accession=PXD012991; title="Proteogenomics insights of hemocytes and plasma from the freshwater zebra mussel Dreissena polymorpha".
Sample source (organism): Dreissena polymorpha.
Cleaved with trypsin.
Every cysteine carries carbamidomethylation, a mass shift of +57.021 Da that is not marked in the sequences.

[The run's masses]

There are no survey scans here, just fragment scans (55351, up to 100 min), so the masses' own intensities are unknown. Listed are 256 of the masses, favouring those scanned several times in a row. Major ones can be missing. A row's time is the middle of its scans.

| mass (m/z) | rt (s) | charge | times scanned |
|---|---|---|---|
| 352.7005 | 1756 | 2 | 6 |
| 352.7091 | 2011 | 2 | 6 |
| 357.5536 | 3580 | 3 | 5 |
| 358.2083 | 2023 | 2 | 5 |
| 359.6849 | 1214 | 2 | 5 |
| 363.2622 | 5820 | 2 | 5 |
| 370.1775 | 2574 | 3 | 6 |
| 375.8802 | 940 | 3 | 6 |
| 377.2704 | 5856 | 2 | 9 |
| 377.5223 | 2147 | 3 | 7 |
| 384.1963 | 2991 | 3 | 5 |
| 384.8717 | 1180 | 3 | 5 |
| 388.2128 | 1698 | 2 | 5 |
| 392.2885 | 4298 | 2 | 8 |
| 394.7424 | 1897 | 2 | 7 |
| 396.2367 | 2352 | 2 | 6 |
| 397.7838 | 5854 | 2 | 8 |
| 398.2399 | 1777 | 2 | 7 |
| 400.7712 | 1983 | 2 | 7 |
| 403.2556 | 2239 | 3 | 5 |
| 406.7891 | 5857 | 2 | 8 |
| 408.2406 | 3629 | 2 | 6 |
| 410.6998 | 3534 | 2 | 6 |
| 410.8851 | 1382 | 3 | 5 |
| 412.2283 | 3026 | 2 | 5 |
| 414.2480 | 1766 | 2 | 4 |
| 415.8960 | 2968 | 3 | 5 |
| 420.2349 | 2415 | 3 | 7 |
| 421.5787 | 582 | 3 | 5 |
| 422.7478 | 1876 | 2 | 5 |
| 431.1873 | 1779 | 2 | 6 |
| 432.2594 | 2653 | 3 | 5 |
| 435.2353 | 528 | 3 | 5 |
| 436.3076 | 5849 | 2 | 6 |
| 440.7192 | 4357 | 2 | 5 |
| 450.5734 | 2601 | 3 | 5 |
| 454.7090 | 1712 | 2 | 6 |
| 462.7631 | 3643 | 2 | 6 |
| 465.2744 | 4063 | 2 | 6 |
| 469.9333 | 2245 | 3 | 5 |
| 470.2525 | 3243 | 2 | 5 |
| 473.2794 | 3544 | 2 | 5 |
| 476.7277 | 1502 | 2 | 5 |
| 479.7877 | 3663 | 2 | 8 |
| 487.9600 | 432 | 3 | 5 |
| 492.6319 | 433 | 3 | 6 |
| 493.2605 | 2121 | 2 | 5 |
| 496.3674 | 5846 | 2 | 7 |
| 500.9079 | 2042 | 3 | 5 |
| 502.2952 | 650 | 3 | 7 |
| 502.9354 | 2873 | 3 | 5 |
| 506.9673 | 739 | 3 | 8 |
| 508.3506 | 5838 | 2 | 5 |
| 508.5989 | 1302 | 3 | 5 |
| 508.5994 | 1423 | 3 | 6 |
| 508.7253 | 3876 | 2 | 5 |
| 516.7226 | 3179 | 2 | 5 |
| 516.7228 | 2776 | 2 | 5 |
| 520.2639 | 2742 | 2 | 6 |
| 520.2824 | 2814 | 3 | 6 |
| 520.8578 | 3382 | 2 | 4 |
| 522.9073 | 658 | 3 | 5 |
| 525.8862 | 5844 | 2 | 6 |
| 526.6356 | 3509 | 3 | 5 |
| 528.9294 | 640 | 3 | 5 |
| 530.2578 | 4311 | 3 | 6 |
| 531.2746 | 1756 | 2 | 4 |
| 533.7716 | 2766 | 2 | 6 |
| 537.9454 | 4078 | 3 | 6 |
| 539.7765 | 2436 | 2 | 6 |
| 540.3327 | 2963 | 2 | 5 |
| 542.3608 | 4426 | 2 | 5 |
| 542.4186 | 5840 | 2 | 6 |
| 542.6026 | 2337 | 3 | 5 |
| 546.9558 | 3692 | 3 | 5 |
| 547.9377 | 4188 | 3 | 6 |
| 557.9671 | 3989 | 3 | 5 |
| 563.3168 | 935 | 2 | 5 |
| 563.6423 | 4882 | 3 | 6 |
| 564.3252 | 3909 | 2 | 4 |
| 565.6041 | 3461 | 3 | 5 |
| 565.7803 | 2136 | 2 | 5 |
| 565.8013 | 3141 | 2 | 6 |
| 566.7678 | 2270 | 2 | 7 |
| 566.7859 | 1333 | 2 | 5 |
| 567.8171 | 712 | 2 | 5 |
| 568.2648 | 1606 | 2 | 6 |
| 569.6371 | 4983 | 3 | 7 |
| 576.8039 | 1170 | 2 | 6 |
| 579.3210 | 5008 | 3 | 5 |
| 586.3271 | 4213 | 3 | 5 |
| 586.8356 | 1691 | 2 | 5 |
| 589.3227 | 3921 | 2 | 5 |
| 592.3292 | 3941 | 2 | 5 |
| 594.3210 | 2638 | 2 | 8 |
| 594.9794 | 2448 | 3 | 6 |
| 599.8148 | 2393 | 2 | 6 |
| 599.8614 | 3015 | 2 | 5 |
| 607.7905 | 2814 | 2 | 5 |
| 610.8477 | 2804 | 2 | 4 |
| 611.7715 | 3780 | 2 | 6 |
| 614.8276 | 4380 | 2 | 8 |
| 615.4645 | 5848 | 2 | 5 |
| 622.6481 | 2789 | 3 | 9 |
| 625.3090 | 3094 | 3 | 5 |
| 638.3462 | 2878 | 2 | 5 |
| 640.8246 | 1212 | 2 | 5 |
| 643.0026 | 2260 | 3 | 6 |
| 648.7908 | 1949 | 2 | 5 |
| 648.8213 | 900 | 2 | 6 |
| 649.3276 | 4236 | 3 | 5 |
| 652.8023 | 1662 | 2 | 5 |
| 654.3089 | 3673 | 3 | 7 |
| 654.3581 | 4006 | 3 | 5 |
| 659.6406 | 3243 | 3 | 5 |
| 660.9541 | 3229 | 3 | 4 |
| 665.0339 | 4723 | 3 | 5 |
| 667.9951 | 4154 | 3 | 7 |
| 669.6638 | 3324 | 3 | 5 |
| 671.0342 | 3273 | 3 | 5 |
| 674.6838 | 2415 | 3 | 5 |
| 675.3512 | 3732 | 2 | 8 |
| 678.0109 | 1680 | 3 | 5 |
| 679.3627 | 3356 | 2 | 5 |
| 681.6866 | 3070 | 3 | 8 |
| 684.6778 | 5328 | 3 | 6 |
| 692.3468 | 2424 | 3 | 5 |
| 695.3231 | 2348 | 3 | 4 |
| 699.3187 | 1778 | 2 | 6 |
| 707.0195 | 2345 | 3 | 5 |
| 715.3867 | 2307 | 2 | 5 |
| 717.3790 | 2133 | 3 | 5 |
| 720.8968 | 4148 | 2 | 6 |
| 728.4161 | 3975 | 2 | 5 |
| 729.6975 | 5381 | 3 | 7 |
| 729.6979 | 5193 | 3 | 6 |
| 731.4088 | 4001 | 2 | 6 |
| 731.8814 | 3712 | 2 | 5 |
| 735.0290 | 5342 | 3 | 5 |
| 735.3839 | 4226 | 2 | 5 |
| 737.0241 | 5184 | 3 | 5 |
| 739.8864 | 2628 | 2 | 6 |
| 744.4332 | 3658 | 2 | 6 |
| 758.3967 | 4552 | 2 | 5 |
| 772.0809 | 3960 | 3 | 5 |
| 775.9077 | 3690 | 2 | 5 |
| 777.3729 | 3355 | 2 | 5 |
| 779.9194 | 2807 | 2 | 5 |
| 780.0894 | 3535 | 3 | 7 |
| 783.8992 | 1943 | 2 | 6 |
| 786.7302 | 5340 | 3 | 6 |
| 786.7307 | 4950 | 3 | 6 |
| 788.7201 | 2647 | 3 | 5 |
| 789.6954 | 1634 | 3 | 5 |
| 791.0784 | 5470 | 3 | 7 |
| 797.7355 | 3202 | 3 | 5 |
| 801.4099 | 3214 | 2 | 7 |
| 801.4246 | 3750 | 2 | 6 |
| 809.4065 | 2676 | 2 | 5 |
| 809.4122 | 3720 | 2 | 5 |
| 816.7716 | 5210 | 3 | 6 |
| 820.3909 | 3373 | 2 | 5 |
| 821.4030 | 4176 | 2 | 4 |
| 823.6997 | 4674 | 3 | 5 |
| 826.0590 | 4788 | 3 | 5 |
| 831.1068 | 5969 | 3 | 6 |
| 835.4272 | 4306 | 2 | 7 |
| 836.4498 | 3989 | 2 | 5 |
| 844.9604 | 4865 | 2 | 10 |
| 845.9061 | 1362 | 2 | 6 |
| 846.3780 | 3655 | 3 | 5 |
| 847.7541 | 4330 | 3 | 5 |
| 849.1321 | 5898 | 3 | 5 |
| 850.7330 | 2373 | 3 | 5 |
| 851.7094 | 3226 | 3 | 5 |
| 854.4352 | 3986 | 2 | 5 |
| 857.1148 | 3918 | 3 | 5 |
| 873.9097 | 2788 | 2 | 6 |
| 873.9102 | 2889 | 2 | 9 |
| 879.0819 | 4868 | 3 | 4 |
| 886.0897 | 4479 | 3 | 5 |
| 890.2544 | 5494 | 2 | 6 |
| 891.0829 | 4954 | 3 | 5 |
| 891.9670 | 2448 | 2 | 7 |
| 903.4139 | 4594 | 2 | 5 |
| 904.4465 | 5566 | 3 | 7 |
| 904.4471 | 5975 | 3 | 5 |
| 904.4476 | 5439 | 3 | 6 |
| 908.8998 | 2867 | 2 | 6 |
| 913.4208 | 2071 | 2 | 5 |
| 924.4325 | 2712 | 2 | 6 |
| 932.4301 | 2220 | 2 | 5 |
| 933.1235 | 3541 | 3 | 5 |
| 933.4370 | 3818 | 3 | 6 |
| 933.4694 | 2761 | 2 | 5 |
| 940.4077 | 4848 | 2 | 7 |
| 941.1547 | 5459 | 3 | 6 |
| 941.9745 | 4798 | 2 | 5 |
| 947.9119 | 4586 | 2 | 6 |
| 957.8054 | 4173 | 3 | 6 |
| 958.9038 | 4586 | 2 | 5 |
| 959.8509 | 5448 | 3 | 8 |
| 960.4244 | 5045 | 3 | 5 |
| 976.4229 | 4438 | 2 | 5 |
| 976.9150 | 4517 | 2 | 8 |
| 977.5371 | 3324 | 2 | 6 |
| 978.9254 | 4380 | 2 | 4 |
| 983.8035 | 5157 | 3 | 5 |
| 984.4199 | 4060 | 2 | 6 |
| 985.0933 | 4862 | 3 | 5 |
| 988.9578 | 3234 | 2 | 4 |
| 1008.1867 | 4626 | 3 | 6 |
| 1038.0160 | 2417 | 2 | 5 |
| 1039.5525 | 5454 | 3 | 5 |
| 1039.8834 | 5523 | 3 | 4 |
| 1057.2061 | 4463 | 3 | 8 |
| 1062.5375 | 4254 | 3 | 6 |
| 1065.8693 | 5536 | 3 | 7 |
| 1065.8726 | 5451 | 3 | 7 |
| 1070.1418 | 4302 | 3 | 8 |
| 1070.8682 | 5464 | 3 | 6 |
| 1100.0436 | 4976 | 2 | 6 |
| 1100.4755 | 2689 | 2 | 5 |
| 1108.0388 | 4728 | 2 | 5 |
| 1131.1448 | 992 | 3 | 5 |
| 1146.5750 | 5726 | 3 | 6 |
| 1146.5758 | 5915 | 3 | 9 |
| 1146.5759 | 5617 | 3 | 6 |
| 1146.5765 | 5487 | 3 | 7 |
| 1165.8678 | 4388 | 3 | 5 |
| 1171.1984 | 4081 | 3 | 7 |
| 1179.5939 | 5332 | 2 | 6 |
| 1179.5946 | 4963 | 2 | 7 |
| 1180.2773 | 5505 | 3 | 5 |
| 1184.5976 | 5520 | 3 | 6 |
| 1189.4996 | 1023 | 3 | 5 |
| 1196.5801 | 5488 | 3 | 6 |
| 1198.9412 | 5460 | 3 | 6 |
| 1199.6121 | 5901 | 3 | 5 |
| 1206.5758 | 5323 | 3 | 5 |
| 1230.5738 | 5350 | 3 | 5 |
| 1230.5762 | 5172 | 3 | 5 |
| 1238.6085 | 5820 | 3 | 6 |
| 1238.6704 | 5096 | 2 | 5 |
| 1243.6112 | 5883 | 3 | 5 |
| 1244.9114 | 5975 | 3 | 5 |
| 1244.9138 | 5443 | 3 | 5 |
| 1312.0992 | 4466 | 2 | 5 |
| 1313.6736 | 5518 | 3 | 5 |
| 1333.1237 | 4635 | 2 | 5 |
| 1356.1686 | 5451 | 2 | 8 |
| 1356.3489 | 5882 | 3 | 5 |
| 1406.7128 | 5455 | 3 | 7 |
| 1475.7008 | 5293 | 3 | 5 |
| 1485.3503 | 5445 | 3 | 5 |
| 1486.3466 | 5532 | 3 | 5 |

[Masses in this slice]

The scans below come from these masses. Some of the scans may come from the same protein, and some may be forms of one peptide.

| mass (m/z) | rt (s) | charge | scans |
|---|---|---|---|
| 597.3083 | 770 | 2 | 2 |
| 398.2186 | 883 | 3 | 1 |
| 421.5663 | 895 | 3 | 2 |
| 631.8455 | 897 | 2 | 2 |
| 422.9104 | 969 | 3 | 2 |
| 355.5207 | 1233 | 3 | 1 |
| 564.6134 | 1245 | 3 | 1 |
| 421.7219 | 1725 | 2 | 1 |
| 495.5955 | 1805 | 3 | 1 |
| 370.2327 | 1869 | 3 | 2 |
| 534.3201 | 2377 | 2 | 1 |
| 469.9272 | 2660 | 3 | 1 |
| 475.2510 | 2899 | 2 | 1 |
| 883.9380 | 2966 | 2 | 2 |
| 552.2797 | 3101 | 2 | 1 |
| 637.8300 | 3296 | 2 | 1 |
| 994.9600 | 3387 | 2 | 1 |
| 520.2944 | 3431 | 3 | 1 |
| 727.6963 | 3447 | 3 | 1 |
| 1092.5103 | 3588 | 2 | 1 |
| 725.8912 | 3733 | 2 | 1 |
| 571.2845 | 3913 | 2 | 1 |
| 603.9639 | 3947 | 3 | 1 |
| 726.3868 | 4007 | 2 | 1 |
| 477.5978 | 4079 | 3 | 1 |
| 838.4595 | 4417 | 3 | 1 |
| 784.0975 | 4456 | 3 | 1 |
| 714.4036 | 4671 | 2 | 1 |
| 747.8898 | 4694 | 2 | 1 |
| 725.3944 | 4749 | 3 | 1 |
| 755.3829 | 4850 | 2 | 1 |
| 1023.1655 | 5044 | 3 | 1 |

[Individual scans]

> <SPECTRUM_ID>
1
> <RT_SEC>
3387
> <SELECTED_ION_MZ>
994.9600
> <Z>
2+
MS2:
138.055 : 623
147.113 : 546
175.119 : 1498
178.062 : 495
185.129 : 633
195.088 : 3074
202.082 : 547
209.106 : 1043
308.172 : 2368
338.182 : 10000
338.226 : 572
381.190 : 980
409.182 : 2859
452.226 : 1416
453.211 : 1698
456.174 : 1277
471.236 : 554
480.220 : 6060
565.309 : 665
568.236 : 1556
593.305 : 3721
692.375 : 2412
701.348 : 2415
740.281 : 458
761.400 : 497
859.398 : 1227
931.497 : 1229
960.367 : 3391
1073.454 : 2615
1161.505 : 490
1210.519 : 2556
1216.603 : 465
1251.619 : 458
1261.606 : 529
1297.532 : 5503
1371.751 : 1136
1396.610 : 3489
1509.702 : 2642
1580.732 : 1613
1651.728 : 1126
Interpreted peaks:
338.182,y2
480.220,b5
1297.532,y11
593.305,b6
1396.610,y12
960.367,y8
409.182,b4
1509.702,y13
1073.454,y9
1210.519,y10
692.375,b7
308.172,VHA internal
453.211,y3
1580.732,y14
568.236,y4
175.119,y1
452.226,a5
859.398,y15++
1651.728,b16
381.190,a4
565.309,a6
185.129,AL internal
471.236,HLGY internal
761.400,b8-H2O
740.281,y6
Peptide call: DGVHALVSHLGYGDDDYR
Match confidence: 99%
From: Uncharacterized protein (DPMN_013757, A0A9D4S3Y4)

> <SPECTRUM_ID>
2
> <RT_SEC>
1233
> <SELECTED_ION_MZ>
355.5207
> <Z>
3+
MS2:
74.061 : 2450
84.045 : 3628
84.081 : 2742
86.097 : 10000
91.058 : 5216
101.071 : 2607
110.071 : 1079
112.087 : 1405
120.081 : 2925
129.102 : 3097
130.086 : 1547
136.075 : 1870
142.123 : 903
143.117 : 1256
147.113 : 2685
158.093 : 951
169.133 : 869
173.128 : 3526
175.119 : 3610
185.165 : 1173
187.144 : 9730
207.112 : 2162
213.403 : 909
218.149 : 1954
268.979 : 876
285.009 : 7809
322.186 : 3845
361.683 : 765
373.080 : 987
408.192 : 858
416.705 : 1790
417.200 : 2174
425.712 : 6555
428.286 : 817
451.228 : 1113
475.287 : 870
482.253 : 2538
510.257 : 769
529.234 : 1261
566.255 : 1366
Interpreted peaks:
86.097,Imm-L/I
187.144,a2
425.712,y6++
322.186,y2
84.045,Imm-E-H2O
175.119,y1
120.081,Imm-F
101.071,Imm-Q
482.253,y7++
74.061,a1
417.200,y6-NH3++
416.705,y6-H2O++
112.087,Imm-R-NH3
566.255,y4
529.234,QRDE internal
451.228,y3
158.093,y1-NH3
361.683,y5++
Peptide call: TIQRDEFR
Match confidence: 99%
From: Uncharacterized protein (DPMN_013757, A0A9D4S3Y4)

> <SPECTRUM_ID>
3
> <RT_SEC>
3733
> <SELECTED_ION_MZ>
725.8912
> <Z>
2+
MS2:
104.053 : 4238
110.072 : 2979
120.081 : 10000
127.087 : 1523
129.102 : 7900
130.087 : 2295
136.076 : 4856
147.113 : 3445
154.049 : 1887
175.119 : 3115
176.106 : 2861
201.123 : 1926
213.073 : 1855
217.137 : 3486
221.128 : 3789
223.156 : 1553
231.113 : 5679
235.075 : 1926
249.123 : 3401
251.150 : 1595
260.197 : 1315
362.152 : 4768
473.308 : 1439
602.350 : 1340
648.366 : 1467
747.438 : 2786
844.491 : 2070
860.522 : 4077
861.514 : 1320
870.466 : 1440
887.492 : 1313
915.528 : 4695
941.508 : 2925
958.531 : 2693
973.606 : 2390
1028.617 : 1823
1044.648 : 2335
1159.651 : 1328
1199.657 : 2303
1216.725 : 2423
Interpreted peaks:
120.081,Imm-F
129.102,y1-H2O
231.113,b2-H2O
362.152,b3-H2O
104.053,Imm-M
221.128,a2
147.113,y1
249.123,b2
941.508,y8-NH3
958.531,y8
130.087,y1-NH3
870.466,y7-NH3
473.308,y4
602.350,y5
260.197,y2
887.492,y7
Peptide call: FTMIANK[Carbamyl]ENVLK
Match confidence: 90%
From: Uncharacterized protein (DPMN_013757, A0A9D4S3Y4)

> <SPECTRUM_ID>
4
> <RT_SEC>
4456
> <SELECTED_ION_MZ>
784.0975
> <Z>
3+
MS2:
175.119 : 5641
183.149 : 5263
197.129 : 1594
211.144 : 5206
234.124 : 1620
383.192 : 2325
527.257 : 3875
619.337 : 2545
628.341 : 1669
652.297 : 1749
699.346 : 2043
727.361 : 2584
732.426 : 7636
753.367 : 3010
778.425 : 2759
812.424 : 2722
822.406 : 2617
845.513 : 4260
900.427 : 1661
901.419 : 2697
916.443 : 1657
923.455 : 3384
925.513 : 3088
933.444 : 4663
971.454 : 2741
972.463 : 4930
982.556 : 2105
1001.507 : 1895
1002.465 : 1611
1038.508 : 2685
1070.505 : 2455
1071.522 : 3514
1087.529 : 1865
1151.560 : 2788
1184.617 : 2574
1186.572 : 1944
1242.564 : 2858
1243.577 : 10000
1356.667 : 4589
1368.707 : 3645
Interpreted peaks:
732.426,y6
175.119,y1
845.513,y7
1368.707,b12
925.513,b8
778.425,parent-NH3+++
812.424,b7
1184.617,y10
619.337,y5
982.556,y8
699.346,b6
Peptide call: QIERGDIILQSDHIIETLTR
Match confidence: 90%
From: Uncharacterized protein (DPMN_013757, A0A9D4S3Y4)

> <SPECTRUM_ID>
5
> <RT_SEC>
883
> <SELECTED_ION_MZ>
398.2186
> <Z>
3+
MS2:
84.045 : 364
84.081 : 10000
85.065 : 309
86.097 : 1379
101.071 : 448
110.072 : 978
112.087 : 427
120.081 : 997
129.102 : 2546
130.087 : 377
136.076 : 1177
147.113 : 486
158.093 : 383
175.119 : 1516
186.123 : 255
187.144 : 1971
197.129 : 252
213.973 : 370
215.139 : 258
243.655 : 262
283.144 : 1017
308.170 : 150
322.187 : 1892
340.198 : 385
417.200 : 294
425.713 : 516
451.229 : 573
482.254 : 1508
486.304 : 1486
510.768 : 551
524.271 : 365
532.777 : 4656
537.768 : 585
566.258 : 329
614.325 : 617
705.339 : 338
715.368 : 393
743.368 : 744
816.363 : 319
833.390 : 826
Relative to scan 2, the neutral mass is about 128.09 Da heavier. The peaks in common include that scan's y1, y2, y3, y4, y6++ and y7++.
Interpreted peaks:
84.081,Imm-K-NH3
532.777,y8++
322.187,y2
175.119,y1
482.254,y7++
86.097,Imm-L/I
120.081,Imm-F
833.390,y6-NH3
451.229,y3
425.713,y6++
101.071,Imm-Q
112.087,Imm-R-NH3
158.093,y1-NH3
84.045,Imm-E-H2O
566.258,y4
417.200,y6-NH3++
Peptide call: KTIQRDEFR
Match confidence: 99%
From: Uncharacterized protein (DPMN_013757, A0A9D4S3Y4)

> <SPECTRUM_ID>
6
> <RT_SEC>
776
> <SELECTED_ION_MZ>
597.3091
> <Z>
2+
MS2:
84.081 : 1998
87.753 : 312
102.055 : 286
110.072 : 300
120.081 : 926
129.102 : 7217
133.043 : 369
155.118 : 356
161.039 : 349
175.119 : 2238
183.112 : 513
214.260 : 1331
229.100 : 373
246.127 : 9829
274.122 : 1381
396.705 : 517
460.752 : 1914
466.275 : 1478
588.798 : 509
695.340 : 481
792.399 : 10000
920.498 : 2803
Interpreted peaks:
792.399,y6
246.127,a2
920.498,y7
175.119,y1
84.081,Imm-K-NH3
460.752,y7++
466.275,y3
274.122,b2
396.705,y6++
588.798,parent-NH3++
695.340,y5
133.043,a1
Peptide call: CIKPNDYKR
Match confidence: 99%
From: Uncharacterized protein (DPMN_013757, A0A9D4S3Y4)

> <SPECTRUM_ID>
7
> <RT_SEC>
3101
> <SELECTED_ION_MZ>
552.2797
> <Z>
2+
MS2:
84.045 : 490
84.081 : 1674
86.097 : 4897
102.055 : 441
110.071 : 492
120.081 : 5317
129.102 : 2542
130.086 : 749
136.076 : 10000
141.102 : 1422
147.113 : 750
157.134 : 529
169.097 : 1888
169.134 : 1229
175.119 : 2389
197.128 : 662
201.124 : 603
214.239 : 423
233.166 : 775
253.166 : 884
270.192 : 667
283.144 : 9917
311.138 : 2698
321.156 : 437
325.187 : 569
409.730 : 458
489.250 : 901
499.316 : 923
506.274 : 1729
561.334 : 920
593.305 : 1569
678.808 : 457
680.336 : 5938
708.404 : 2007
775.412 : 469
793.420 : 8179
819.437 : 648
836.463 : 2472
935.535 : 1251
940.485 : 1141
Interpreted peaks:
136.076,Imm-Y
283.144,a2
793.420,y7
680.336,y6
120.081,Imm-F
86.097,Imm-L/I
311.138,b2
175.119,y1
169.097,PA internal
506.274,y4
593.305,y5
141.102,PA-CO internal
940.485,y8
489.250,y4-NH3
201.124,LS internal
775.412,y7-H2O
321.156,y2-NH3
Peptide call: YFLSSPAYR
Match confidence: 99%
From: dynamin GTPase (DPMN_149681, A0A9D4J4X5)

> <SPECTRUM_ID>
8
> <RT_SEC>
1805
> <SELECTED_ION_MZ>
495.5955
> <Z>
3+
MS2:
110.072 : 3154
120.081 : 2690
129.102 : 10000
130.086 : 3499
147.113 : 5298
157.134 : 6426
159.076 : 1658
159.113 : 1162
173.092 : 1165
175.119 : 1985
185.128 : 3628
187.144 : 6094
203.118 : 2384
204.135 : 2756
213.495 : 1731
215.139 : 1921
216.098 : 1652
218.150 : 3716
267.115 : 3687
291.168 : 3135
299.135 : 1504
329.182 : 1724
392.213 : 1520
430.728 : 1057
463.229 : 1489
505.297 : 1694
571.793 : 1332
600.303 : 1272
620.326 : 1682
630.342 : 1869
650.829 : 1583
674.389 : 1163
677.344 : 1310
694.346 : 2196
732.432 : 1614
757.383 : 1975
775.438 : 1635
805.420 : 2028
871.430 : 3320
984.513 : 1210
Interpreted peaks:
129.102,y1-H2O
157.134,a2
187.144,TI-CO internal
147.113,y1
185.128,b2
130.086,y1-NH3
871.430,y8
110.072,Imm-H
291.168,y3
204.135,y2
757.383,y7
215.139,TI internal
329.182,TIN internal
505.297,y5
620.326,y6
159.076,TG internal
216.098,TGG internal
650.829,y13++
392.213,y4
571.793,y11++
677.344,y14-H2O++
600.303,y12++
984.513,y9
173.092,AT internal
Peptide call: IATGGTINHDLTSGK
Match confidence: 99%
From: Uncharacterized protein (DPMN_013757, A0A9D4S3Y4)

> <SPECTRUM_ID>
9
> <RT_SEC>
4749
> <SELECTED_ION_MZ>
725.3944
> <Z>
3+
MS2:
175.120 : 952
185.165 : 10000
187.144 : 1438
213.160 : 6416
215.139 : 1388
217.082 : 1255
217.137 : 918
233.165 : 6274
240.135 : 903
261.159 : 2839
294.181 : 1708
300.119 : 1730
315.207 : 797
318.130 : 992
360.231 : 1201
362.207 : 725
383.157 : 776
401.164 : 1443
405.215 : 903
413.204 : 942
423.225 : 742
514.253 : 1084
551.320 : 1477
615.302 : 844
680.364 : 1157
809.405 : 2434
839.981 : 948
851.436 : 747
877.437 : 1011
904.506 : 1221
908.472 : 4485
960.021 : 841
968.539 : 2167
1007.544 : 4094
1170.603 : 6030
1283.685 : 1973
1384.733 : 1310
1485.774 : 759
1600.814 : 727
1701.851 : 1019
Interpreted peaks:
185.165,a2
213.160,b2
233.165,LF-CO internal
1170.603,y9
908.472,y7
1007.544,y8
261.159,LF internal
809.405,y6
1283.685,y10
300.119,TDT-H2O internal
294.181,y2
551.320,y4
187.144,LT-CO internal
215.139,LT internal
1384.733,y11
217.082,TD internal
360.231,b3
680.364,y5
1701.851,y14
318.130,TDT internal
405.215,y3-H2O
1485.774,y12
851.436,y14++
423.225,y3
1600.814,y13
362.207,FLT internal
Peptide call: VLFLTDTTLYVVEEKEFK
Match confidence: 99%
From: Uncharacterized protein (DPMN_013757, A0A9D4S3Y4)

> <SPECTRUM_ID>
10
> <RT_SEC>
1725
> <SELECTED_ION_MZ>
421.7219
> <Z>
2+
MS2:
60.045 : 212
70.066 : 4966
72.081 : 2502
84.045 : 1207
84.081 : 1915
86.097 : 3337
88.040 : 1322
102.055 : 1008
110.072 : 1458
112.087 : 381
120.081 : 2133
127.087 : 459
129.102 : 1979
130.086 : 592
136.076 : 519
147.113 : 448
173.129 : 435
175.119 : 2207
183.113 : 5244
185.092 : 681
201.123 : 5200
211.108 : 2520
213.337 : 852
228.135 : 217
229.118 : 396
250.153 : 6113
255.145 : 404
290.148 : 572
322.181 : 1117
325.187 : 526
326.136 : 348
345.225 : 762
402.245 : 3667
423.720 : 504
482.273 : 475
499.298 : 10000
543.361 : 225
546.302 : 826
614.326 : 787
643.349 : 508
Interpreted peaks:
499.298,y5
250.153,y5++
201.123,a2
70.066,Imm-P
402.245,y4
86.097,Imm-L/I
211.108,b2-H2O
72.081,Imm-V
175.119,y1
88.040,Imm-D
84.045,Imm-E-H2O
102.055,a1
614.326,y6
345.225,y3
325.187,PGGL internal
482.273,y5-NH3
229.118,b2
112.087,Imm-R-NH3
326.136,b3-H2O
228.135,GGL internal
Peptide call: EVDPGGLR
Match confidence: 99%
From: dynamin GTPase (DPMN_149681, A0A9D4J4X5)

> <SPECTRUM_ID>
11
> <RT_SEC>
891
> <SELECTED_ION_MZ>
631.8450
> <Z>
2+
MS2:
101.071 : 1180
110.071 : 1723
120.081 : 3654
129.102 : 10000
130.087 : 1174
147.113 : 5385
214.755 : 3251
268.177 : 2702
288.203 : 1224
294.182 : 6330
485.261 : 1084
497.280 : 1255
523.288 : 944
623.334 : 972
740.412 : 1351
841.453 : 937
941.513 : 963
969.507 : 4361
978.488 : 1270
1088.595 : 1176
Interpreted peaks:
129.102,y1-H2O
294.182,y2
147.113,y1
969.507,b9
120.081,Imm-F
268.177,b2-NH3
740.412,b7
978.488,y9
497.280,b4
101.071,Imm-Q
130.087,y1-NH3
485.261,b9++
623.334,parent-NH3++
941.513,a9
523.288,y4
841.453,b8
Peptide call: KRPDTAATQFK
Match confidence: 99%
From: Uncharacterized protein (DPMN_013757, A0A9D4S3Y4)

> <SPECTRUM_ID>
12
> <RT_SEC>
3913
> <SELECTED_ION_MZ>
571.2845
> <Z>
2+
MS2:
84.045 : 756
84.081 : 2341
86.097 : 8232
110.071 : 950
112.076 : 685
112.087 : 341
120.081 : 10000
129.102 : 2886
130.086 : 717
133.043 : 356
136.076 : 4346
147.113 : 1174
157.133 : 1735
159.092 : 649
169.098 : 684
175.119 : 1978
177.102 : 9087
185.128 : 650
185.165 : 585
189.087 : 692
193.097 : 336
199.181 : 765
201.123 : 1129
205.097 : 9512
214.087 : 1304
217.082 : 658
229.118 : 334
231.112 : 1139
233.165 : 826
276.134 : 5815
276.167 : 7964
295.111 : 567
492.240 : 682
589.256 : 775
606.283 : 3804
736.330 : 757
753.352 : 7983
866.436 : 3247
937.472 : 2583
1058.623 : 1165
Interpreted peaks:
120.081,Imm-F
205.097,b2
177.102,a2
86.097,Imm-L/I
753.352,y6
276.167,y2
276.134,b3
606.283,y5
866.436,y7
937.472,y8
175.119,y1
157.133,AL-CO internal
589.256,y5-NH3
736.330,y6-NH3
189.087,TD-CO internal
492.240,y4
217.082,TD internal
185.128,AL internal
112.087,Imm-R-NH3
Peptide call: GFALFNTDTR
Match confidence: 99%
From: dynamin GTPase (DPMN_149681, A0A9D4J4X5)

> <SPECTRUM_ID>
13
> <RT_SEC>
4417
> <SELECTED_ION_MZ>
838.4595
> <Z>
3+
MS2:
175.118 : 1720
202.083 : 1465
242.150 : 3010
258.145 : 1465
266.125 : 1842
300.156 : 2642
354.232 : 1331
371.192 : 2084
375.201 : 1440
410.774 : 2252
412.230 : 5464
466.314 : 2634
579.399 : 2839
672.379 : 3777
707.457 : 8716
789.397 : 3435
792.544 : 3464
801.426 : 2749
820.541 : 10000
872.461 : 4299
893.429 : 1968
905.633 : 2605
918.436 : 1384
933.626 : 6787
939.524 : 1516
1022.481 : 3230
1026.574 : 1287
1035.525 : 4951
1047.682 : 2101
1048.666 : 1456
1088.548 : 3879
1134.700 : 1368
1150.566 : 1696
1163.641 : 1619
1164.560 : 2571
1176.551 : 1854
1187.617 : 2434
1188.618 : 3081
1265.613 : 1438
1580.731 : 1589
Interpreted peaks:
820.541,b7
707.457,b6
933.626,b8
412.230,y3
1035.525,y8
872.461,y7
672.379,y5
792.544,a7
242.150,LQ internal
579.399,b5
801.426,y6
466.314,b4
905.633,a8
1164.560,y9
410.774,b7++
266.125,HQ internal
175.118,b3-H2O++
1580.731,y13
202.083,NS internal
258.145,y2-NH3
1265.613,y10
1134.700,b10
354.232,b6++
Peptide call: RPLVLQLINSNTEYAEFIHQK
Match confidence: 99%
From: dynamin GTPase (DPMN_149681, A0A9D4J4X5)

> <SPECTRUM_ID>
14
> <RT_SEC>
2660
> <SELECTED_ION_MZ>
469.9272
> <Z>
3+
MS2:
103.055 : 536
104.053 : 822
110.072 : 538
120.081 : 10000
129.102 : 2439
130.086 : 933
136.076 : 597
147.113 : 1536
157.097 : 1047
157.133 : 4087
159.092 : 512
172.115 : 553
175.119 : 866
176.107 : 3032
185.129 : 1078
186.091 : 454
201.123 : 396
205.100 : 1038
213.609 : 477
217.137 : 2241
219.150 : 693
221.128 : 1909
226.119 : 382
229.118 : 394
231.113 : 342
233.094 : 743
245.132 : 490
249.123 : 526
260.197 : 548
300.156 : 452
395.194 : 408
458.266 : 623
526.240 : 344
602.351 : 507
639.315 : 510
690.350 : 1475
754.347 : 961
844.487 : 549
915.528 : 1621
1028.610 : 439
Compared with scan 3, this peptide measures about 43.01 Da lighter. Recurring here: that scan's b2, y1, y2 and y5. Shifted by that mass: scan 3's y7 to 844.487, y8 to 915.528.
Interpreted peaks:
120.081,Imm-F
129.102,y1-H2O
217.137,MI-CO internal
221.128,a2
915.528,y8
147.113,y1
205.100,TM-CO internal
130.086,y1-NH3
104.053,Imm-M
233.094,TM internal
458.266,y8++
844.487,y7
260.197,y2
249.123,b2
602.351,y5
245.132,MI internal
1028.610,y9
231.113,b2-H2O
Peptide call: FTMIANKENVLK
Match confidence: 99%
From: Uncharacterized protein (DPMN_013757, A0A9D4S3Y4)
Probably co-isolated: ALDLMTM[Oxidation]K, charge 2, m/z 469.74; its peaks: b2 185.129, b3 300.156, y3 395.194, y4 526.240, y6 754.347

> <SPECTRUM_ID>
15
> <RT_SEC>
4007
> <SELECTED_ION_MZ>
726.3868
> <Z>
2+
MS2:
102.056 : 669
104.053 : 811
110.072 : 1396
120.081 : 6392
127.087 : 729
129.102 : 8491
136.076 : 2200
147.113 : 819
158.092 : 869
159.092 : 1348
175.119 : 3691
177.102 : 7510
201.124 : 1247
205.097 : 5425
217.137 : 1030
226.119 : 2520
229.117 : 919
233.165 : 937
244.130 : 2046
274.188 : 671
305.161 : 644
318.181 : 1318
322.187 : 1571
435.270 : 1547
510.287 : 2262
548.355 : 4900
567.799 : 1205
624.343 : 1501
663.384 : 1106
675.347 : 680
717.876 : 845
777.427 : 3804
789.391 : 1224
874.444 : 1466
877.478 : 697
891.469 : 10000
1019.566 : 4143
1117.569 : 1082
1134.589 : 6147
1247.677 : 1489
Interpreted peaks:
891.469,y7
177.102,a2
120.081,Imm-F
1134.589,y9
205.097,b2
548.355,y4
1019.566,y8
777.427,y6
175.119,y1
510.287,y8++
244.130,DK internal
322.187,y2
435.270,y3
624.343,y10++
1247.677,y10
874.444,y7-NH3
318.181,b3
201.124,LD-CO internal
789.391,b7
567.799,y9++
663.384,y5
1117.569,y9-NH3
229.117,LD internal
158.092,y1-NH3
717.876,parent-NH3++
675.347,b6
305.161,y2-NH3
Peptide call: GFLDKNNDLLFR
Match confidence: 99%
From: Uncharacterized protein (DPMN_013757, A0A9D4S3Y4)

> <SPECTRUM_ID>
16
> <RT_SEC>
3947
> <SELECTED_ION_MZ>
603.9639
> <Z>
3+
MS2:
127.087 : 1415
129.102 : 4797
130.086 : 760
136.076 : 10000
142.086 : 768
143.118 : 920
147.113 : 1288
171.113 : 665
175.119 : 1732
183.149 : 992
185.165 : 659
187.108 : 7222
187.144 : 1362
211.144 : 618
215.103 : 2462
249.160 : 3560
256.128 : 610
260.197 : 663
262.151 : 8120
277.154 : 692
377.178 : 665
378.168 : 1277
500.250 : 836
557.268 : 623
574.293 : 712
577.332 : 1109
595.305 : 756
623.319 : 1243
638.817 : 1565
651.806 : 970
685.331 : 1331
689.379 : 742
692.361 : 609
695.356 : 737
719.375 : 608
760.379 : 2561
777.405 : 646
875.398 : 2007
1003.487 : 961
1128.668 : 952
Interpreted peaks: none
Peptide call: no confident match

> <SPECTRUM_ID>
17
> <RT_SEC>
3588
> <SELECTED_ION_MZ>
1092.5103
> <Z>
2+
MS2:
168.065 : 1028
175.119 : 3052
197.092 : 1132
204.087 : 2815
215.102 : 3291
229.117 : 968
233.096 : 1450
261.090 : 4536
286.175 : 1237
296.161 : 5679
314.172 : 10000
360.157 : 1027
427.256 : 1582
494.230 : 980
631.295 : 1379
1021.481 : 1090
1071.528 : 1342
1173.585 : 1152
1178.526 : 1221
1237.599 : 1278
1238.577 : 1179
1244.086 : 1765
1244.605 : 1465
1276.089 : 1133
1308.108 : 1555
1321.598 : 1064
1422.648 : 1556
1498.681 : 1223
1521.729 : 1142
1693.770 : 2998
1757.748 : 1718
Interpreted peaks:
314.172,b3
296.161,b3-H2O
215.102,b2
1693.770,y16-CH4SO
1757.748,y16
427.256,b4
286.175,a3
1498.681,y13
197.092,b2-H2O
1021.481,y9
494.230,y4
Peptide call: [Acetyl]-ATVLGDSNFTDAEAKQM[Oxidation]AEK
Match confidence: 90%
From: Annexin (DPMN_157231, A0A9D4EHH8)

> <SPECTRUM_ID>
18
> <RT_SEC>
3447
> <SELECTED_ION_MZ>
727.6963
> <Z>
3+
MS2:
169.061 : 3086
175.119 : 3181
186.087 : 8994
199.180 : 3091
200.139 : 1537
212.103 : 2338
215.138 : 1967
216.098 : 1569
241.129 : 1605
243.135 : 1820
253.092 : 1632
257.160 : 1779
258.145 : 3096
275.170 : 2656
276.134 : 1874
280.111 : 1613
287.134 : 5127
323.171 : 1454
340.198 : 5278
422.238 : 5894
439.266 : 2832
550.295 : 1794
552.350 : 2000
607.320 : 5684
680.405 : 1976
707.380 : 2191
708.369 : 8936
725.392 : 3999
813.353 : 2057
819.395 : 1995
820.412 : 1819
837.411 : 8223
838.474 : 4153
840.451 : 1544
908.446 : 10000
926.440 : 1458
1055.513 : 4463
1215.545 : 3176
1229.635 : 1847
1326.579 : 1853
Interpreted peaks:
908.446,y8
186.087,b2
708.369,y6
837.411,y7
422.238,y3
607.320,y5
340.198,PNK internal
287.134,b3
1055.513,y9
838.474,b8
725.392,b7
1215.545,y10
258.145,y2-NH3
169.061,b2-NH3
439.266,PNKV internal
275.170,y2
212.103,PN internal
707.380,b7-H2O
552.350,PNKVI internal
819.395,y7-H2O
680.405,PNKVIQ internal
276.134,QF internal
1326.579,y11-NH3
550.295,y4
257.160,y2-H2O
216.098,NT internal
Peptide call: ANTPNKVIQCFAETGQFQK
Match confidence: 99%
From: Clathrin heavy chain linker core motif domain-containing protein (DPMN_010658, A0A9D4N2N6)

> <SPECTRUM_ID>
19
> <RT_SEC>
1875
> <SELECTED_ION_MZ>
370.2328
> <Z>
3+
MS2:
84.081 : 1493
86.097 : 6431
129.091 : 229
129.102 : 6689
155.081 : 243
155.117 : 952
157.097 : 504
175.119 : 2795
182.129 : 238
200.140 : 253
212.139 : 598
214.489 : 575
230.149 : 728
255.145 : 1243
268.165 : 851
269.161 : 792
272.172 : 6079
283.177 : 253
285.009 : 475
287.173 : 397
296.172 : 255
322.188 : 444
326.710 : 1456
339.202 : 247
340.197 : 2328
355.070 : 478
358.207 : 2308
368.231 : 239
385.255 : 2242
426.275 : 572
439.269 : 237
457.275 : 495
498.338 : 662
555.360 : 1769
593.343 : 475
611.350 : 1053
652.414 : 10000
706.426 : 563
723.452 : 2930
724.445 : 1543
Interpreted peaks:
86.097,Imm-L/I
272.172,y2
175.119,y1
385.255,y3
84.081,Imm-K-NH3
255.145,y2-NH3
611.350,b6
230.149,a3
498.338,y4
426.275,y7++
706.426,b7-H2O
593.343,b6-H2O
368.231,y3-NH3
Peptide call: GSLPKQLLPR
Match confidence: 95%
From: DNA helicase (DPMN_170239, A0A9D4ID01)

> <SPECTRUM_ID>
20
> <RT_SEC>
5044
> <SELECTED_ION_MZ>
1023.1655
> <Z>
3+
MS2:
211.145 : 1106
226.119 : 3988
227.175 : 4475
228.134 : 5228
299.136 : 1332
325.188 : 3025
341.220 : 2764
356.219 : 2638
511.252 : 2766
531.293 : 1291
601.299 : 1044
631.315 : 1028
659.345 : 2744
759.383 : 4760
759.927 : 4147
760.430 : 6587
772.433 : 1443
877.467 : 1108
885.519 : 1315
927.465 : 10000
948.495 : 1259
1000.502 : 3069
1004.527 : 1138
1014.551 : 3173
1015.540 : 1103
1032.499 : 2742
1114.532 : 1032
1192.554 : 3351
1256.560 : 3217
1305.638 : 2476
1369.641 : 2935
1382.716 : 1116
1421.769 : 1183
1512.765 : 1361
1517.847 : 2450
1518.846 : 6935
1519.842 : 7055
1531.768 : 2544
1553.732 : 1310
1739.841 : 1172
Interpreted peaks:
227.175,b2
1256.560,y10
1000.502,y18-CH4SO++
1369.641,y11
1032.499,y18++
356.219,b3
1553.732,y13
601.299,b5
Peptide call: LLEMNLMSAPQVADAILGNQM[Oxidation]FTHYDK isolated at M+1
Match confidence: 90%
From: Clathrin heavy chain linker core motif domain-containing protein (DPMN_010658, A0A9D4N2N6)

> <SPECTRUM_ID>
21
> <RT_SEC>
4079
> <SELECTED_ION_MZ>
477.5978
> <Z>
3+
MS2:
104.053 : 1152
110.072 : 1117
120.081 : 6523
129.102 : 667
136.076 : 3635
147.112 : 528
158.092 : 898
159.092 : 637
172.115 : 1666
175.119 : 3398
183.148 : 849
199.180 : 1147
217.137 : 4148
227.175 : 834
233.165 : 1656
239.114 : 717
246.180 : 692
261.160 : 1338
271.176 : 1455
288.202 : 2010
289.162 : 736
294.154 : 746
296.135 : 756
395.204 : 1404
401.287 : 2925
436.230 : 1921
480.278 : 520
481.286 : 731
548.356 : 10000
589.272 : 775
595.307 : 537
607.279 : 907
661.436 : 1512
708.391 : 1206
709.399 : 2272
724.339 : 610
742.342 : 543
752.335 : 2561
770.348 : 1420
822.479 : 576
Interpreted peaks:
548.356,y4
120.081,Imm-F
136.076,Imm-Y
175.119,y1
401.287,y3
752.335,b7-H2O
288.202,y2
233.165,IF-CO internal
661.436,y5
271.176,y2-NH3
770.348,b7
395.204,b4
261.160,IF internal
199.180,LL-CO internal
110.072,Imm-H
607.279,b6
158.092,y1-NH3
227.175,LL internal
589.272,b6-H2O
296.135,GHT internal
294.154,b3
239.114,HT internal
129.102,a2
Peptide call: VGHTPDYIFLLR
Match confidence: 99%
From: Clathrin heavy chain linker core motif domain-containing protein (DPMN_010658, A0A9D4N2N6)

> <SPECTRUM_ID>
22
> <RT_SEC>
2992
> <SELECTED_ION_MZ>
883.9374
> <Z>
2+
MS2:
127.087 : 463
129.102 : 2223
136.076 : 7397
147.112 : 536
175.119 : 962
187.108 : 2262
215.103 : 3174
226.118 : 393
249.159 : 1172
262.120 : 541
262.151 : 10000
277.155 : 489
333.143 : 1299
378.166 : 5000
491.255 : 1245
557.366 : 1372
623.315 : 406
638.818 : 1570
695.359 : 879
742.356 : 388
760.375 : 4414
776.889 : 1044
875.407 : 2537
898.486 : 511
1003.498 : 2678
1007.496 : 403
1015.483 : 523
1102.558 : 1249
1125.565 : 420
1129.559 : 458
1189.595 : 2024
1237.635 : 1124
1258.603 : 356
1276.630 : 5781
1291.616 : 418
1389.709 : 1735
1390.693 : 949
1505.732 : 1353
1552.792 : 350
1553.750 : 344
Interpreted peaks:
262.151,y2
136.076,Imm-Y
1276.630,y11
378.166,b3
760.375,y6
215.103,b2
1003.498,y8
875.407,y7
187.108,a2
1189.595,y10
1389.709,y12
638.818,y11++
1505.732,b13
1102.558,y9
491.255,b4
249.159,YI-CO internal
776.889,y13++
175.119,y1
1390.693,b12
695.359,y12++
277.155,YI internal
1291.616,b11
623.315,y5
1007.496,b9
742.356,y6-H2O
1258.603,y11-H2O
1552.792,y13
Peptide call: DVYISSVKDHFVDSR
Match confidence: 99%
From: Uncharacterized protein (DPMN_013757, A0A9D4S3Y4)

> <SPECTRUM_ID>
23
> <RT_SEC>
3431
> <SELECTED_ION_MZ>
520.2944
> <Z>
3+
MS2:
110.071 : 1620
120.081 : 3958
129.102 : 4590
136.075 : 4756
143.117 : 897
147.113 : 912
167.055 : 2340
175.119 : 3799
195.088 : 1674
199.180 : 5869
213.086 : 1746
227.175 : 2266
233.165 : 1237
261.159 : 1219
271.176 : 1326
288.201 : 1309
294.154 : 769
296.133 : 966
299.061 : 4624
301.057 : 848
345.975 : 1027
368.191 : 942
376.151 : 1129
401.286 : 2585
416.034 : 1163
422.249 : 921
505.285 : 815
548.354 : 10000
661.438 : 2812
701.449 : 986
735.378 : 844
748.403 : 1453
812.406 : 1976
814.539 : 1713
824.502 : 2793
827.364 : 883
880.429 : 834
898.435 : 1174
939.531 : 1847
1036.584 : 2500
Relative to scan 21, this peptide measures about 128.09 Da heavier. The peaks in common include that scan's y1, y2, y3, y4 and y5. Shifted by that mass: that scan's b3 to 422.249 (b4 here), b6 to 735.378 (b7 here), b7 to 898.435 (b8 here).
Interpreted peaks:
548.354,y4
199.180,LL-CO internal
136.075,Imm-Y
120.081,Imm-F
175.119,y1
661.438,y5
824.502,y6
401.286,y3
1036.584,y8
227.175,LL internal
939.531,y7
213.086,PD internal
195.088,GH internal
110.071,Imm-H
271.176,y2-NH3
288.201,y2
233.165,IF-CO internal
261.159,IF internal
898.435,b8
376.151,PDY internal
296.133,GHT internal
368.191,b7++
422.249,b4
735.378,b7
880.429,b8-H2O
505.285,b5-H2O
294.154,VGH internal
Peptide call: KVGHTPDYIFLLR
Match confidence: 99%
From: Clathrin heavy chain linker core motif domain-containing protein (DPMN_010658, A0A9D4N2N6)

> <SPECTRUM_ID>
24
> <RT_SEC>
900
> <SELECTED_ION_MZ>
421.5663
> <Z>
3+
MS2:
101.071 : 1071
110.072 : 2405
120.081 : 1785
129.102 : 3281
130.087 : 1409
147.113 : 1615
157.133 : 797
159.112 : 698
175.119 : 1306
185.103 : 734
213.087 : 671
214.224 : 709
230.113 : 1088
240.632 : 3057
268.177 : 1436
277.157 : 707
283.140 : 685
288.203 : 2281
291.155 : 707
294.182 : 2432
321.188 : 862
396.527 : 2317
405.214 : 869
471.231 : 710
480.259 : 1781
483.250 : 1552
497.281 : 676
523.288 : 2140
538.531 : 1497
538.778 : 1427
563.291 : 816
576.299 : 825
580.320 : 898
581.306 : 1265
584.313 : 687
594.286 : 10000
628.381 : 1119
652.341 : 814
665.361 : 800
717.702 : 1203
Same neutral mass as scan 11, at another charge and at about the same time. Shared peaks include that scan's b4, y1, y2 and y4.
Interpreted peaks:
129.102,y1-H2O
240.632,b4-NH3++
294.182,y2
523.288,y4
120.081,Imm-F
480.259,b4-NH3
147.113,y1
268.177,b2-NH3
130.087,y1-NH3
581.306,b5-NH3
101.071,Imm-Q
580.320,b5-H2O
405.214,y3-NH3
652.341,b6-NH3
665.361,y6
277.157,y2-NH3
291.155,b5-NH3++
497.281,b4
Peptide call: KRPDTAATQFK
Match confidence: 99%
From: Uncharacterized protein (DPMN_013757, A0A9D4S3Y4)

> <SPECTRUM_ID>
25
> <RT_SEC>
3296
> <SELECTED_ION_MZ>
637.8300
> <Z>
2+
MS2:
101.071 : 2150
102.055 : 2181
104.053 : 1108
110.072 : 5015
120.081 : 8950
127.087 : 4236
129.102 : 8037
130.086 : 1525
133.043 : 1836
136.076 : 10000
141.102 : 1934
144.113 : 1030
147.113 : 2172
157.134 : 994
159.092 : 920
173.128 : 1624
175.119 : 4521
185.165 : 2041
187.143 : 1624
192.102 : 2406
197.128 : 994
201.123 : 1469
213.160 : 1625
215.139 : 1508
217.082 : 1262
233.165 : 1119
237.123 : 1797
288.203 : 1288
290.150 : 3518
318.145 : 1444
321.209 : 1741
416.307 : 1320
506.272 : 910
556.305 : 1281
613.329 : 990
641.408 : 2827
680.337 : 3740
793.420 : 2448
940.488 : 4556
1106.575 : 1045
Interpreted peaks:
136.076,Imm-Y
120.081,Imm-F
940.488,y8
175.119,y1
680.337,y6
793.420,y7
318.145,b2-NH3
144.113,a1
506.272,y4
Peptide call: K[Carbamyl]YFLSSPAYR
Match confidence: 35%
From: dynamin GTPase (DPMN_149681, A0A9D4J4X5), if the peptide is right

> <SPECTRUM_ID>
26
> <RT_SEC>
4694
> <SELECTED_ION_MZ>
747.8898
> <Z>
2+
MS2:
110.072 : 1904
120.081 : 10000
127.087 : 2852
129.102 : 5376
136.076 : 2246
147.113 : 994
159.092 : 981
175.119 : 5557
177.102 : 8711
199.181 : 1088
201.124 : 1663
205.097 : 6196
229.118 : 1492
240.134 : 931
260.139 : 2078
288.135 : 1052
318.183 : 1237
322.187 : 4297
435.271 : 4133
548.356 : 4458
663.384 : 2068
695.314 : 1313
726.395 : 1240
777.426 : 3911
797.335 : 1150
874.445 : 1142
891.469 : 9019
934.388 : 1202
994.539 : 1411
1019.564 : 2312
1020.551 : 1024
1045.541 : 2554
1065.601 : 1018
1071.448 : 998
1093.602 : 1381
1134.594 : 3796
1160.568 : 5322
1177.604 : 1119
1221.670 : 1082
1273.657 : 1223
Compared with scan 15, the neutral mass is about 43.01 Da heavier. The peaks in common include that scan's b3, y1, y2, y3, y4, y5, y6 and y7. Shifted by that mass: that scan's y9 to 1177.604.
Interpreted peaks:
120.081,Imm-F
891.469,y7
177.102,a2
205.097,b2
175.119,y1
1160.568,y9-NH3
548.356,y4
322.187,y2
435.271,y3
777.426,y6
1045.541,y8-NH3
663.384,y5
201.124,LD-CO internal
229.118,LD internal
318.183,b3
1273.657,y10-NH3
874.445,y7-NH3
1177.604,y9
Peptide call: GFLDK[Carbamyl]NNDLLFR
Match confidence: 85%
From: Uncharacterized protein (DPMN_013757, A0A9D4S3Y4)

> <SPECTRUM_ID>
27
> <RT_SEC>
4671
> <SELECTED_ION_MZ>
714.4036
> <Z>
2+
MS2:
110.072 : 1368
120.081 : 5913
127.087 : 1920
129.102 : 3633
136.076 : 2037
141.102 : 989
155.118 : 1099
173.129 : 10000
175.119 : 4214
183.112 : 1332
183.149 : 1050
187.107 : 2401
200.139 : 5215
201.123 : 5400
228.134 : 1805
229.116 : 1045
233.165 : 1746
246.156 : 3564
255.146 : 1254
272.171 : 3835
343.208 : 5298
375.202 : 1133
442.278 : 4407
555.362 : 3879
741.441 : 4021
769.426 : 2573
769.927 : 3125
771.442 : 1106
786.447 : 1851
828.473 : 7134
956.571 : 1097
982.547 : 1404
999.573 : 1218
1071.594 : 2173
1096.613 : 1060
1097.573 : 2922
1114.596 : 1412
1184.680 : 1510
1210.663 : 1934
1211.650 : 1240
Interpreted peaks:
173.129,a2
828.473,y7
201.123,b2
343.208,y3
442.278,y4
175.119,y1
741.441,y6
555.362,y5
272.171,y2
1097.573,y9-NH3
1210.663,y10-NH3
1114.596,y9
982.547,y8-NH3
183.112,b2-H2O
255.146,y2-NH3
999.573,y8
229.116,LD internal
Peptide call: SILDK[Carbamyl]SWIVAPR
Match confidence: 90%
From: Uncharacterized protein (DPMN_013757, A0A9D4S3Y4)

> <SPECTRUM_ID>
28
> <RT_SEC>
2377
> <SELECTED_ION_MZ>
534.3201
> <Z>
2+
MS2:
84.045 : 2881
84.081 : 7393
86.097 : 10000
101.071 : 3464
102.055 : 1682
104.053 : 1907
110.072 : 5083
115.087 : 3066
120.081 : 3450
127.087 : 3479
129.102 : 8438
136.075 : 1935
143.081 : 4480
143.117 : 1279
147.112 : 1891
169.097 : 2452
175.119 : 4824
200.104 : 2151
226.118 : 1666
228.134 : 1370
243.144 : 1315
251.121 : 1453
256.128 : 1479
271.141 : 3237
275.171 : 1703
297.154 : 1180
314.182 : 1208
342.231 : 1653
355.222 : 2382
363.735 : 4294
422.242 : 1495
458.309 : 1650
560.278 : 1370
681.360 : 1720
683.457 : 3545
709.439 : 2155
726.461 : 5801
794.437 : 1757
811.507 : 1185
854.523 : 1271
Interpreted peaks:
86.097,Imm-L/I
726.461,y6
175.119,y1
143.081,b2
363.735,y6++
271.141,b4
115.087,a2
355.222,y6-NH3++
709.439,y6-NH3
200.104,AAG internal
226.118,GAP internal
458.309,y4
243.144,a4
854.523,y8
297.154,b7-NH3++
Peptide call: AAAGAPK[Carbamyl]GILR
Match confidence: 90%
From: Clathrin heavy chain linker core motif domain-containing protein (DPMN_010658, A0A9D4N2N6)

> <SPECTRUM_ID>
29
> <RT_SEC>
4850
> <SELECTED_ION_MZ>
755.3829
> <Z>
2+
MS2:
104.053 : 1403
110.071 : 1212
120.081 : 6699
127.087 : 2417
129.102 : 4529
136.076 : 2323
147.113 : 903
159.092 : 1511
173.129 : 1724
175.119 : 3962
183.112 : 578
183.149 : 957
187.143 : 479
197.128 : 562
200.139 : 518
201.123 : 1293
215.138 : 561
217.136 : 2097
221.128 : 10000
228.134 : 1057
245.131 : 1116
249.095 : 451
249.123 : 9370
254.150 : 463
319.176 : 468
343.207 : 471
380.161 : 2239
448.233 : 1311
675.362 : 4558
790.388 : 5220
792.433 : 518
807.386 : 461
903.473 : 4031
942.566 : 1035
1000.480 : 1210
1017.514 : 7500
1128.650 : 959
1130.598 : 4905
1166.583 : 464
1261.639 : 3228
Interpreted peaks:
221.128,a2
249.123,b2
1017.514,y8
120.081,Imm-F
790.388,y6
1130.598,y9
675.362,y5
903.473,y7
175.119,y1
1261.639,y10
380.161,b3
217.136,ML-CO internal
104.053,Imm-M
448.233,y3
1000.480,y8-NH3
245.131,ML internal
228.134,LN internal
200.139,LN-CO internal
Peptide call: TFMLNLDNLCLR
Match confidence: 99%
From: dynamin GTPase (DPMN_149681, A0A9D4J4X5)

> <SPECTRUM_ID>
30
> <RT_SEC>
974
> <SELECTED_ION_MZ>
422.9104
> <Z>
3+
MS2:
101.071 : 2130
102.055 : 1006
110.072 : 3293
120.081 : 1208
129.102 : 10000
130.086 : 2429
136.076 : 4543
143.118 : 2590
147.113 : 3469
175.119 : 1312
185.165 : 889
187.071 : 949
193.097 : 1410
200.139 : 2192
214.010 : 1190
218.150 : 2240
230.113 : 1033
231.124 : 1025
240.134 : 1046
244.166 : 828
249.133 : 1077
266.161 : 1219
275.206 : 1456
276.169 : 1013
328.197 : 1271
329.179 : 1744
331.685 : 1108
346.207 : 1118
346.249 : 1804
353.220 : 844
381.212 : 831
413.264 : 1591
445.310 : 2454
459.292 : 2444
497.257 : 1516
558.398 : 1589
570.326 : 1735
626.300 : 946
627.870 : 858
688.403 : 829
Interpreted peaks:
129.102,y1-H2O
147.113,y1
110.072,Imm-H
459.292,y4
130.086,y1-NH3
218.150,y2
200.139,y2-H2O
101.071,Imm-Q
329.179,y3-NH3
570.326,y5-NH3
328.197,y3-H2O
266.161,b2
346.207,y3
331.685,b6-H2O++
249.133,b2-NH3
102.055,Imm-E
688.403,y6
Peptide call: KHELATQIQAK
Match confidence: 99%
From: Uncharacterized protein (DPMN_013757, A0A9D4S3Y4)

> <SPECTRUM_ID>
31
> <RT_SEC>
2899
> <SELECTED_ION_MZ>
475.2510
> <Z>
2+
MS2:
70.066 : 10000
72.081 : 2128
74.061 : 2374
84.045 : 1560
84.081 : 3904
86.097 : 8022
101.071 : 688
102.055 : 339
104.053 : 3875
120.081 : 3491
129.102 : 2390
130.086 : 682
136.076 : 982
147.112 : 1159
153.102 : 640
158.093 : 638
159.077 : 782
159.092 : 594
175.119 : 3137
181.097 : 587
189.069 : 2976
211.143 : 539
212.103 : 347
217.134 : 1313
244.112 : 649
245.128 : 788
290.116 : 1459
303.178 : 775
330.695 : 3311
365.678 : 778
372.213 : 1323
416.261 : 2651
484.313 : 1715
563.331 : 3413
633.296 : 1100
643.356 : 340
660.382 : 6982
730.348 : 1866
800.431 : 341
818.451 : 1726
Interpreted peaks:
70.066,Imm-P
86.097,Imm-L/I
660.382,y5
104.053,Imm-M
120.081,Imm-F
563.331,y4
330.695,y5++
175.119,y1
189.069,b2
416.261,y3
74.061,Imm-T
818.451,y7
84.045,Imm-Q-NH3
290.116,b3
372.213,y6-H2O++
217.134,PF-CO internal
245.128,PF internal
159.077,GT internal
303.178,y2
101.071,Imm-Q
158.093,y1-NH3
643.356,y5-NH3
Peptide call: MGTPFLQR
Match confidence: 99%
From: dynamin GTPase (DPMN_149681, A0A9D4J4X5)

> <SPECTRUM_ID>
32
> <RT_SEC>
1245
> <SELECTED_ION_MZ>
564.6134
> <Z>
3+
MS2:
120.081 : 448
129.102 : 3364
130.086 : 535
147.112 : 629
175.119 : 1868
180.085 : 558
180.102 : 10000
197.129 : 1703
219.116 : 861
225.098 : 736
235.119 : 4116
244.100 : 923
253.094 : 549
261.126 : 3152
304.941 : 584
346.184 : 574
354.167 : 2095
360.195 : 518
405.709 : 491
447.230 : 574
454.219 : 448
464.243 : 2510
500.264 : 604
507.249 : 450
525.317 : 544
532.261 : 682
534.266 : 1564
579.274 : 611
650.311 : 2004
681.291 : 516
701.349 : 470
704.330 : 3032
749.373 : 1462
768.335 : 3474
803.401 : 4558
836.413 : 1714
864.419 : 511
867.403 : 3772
Interpreted peaks:
235.119,b2
464.243,y4
354.167,b3-H2O
650.311,y6
175.119,y1
836.413,y8
749.373,y7
579.274,y5
701.349,b6-H2O
120.081,Imm-F
Peptide call: HPHFISHSVADTSTR
Match confidence: 99%
From: Uncharacterized protein (DPMN_013757, A0A9D4S3Y4)
Probably co-isolated: LM[Oxidation]VSM[Oxidation]STGNR, charge 2, m/z 564.26; its peaks: b2 261.126, y3 346.184, b3 360.195, b4 447.230, y5 534.266, b6 681.291, y7 768.335, y8 867.403

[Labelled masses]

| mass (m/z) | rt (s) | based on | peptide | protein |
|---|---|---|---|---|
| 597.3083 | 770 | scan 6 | CIKPNDYKR | Uncharacterized protein (A0A9D4S3Y4) |
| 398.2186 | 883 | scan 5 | KTIQRDEFR | Uncharacterized protein (A0A9D4S3Y4) |
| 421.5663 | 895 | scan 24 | KRPDTAATQFK | Uncharacterized protein (A0A9D4S3Y4) |
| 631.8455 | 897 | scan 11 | KRPDTAATQFK | Uncharacterized protein (A0A9D4S3Y4) |
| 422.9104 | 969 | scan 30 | KHELATQIQAK | Uncharacterized protein (A0A9D4S3Y4) |
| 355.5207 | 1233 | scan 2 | TIQRDEFR | Uncharacterized protein (A0A9D4S3Y4) |
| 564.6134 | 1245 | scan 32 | HPHFISHSVADTSTR | Uncharacterized protein (A0A9D4S3Y4) |
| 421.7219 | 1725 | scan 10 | EVDPGGLR | dynamin GTPase (A0A9D4J4X5) |
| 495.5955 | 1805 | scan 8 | IATGGTINHDLTSGK | Uncharacterized protein (A0A9D4S3Y4) |
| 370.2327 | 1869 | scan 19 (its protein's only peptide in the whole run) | GSLPKQLLPR | DNA helicase (A0A9D4ID01) (rests on one peptide) |
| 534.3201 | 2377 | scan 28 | AAAGAPK[Carbamyl]GILR | Clathrin heavy chain linker core motif domain-containing protein (A0A9D4N2N6) |
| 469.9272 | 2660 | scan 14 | FTMIANKENVLK | Uncharacterized protein (A0A9D4S3Y4) |
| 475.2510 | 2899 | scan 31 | MGTPFLQR | dynamin GTPase (A0A9D4J4X5) |
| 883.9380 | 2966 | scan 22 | DVYISSVKDHFVDSR | Uncharacterized protein (A0A9D4S3Y4) |
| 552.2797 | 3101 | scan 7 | YFLSSPAYR | dynamin GTPase (A0A9D4J4X5) |
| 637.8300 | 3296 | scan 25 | K[Carbamyl]YFLSSPAYR (only a guess) | dynamin GTPase (A0A9D4J4X5), if the peptide is right |
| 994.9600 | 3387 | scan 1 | DGVHALVSHLGYGDDDYR | Uncharacterized protein (A0A9D4S3Y4) |
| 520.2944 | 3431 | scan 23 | KVGHTPDYIFLLR | Clathrin heavy chain linker core motif domain-containing protein (A0A9D4N2N6) |
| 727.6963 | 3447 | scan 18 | ANTPNKVIQCFAETGQFQK | Clathrin heavy chain linker core motif domain-containing protein (A0A9D4N2N6) |
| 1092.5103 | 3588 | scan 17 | [Acetyl]-ATVLGDSNFTDAEAKQM[Oxidation]AEK | Annexin (A0A9D4EHH8) |
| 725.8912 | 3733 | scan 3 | FTMIANK[Carbamyl]ENVLK | Uncharacterized protein (A0A9D4S3Y4) |
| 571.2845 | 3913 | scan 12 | GFALFNTDTR | dynamin GTPase (A0A9D4J4X5) |
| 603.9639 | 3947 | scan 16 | not assigned | - |
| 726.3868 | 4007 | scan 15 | GFLDKNNDLLFR | Uncharacterized protein (A0A9D4S3Y4) |
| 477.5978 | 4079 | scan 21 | VGHTPDYIFLLR | Clathrin heavy chain linker core motif domain-containing protein (A0A9D4N2N6) |
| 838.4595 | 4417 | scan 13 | RPLVLQLINSNTEYAEFIHQK | dynamin GTPase (A0A9D4J4X5) |
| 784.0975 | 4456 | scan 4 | QIERGDIILQSDHIIETLTR | Uncharacterized protein (A0A9D4S3Y4) |
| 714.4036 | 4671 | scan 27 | SILDK[Carbamyl]SWIVAPR | Uncharacterized protein (A0A9D4S3Y4) |
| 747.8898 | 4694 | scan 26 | GFLDK[Carbamyl]NNDLLFR | Uncharacterized protein (A0A9D4S3Y4) |
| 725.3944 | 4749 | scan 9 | VLFLTDTTLYVVEEKEFK | Uncharacterized protein (A0A9D4S3Y4) |
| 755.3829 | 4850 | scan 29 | TFMLNLDNLCLR | dynamin GTPase (A0A9D4J4X5) |
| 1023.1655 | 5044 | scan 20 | LLEMNLMSAPQVADAILGNQM[Oxidation]FTHYDK isolated at M+1 | Clathrin heavy chain linker core motif domain-containing protein (A0A9D4N2N6) |

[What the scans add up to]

- Scans 1, 2, 3, 4, 5, 6, 8, 9, 11, 14, 15, 22, 24, 26, 27, 30 and 32: 14 peptides of Uncharacterized protein (DPMN_013757, A0A9D4S3Y4). These scans cover residues 151-174, 188-199, 226-236, 256-264, 323-340, 365-375, 458-469, 517-531, 571-588 and 629-675 of its 706 residues.
- Scans 7, 10, 12, 13, 29 and 31: 6 peptides of dynamin GTPase (DPMN_149681, A0A9D4J4X5). These scans cover residues 13-33, 138-145, 204-212, 218-225, 503-514 and 527-536 of its 811 residues. Scan 25 may belong here too.
- Scans 18, 20, 21, 23 and 28: 5 peptides of Clathrin heavy chain linker core motif domain-containing protein (DPMN_010658, A0A9D4N2N6). These scans cover residues 392-402, 491-509, 516-528 and 593-619 of its 727 residues.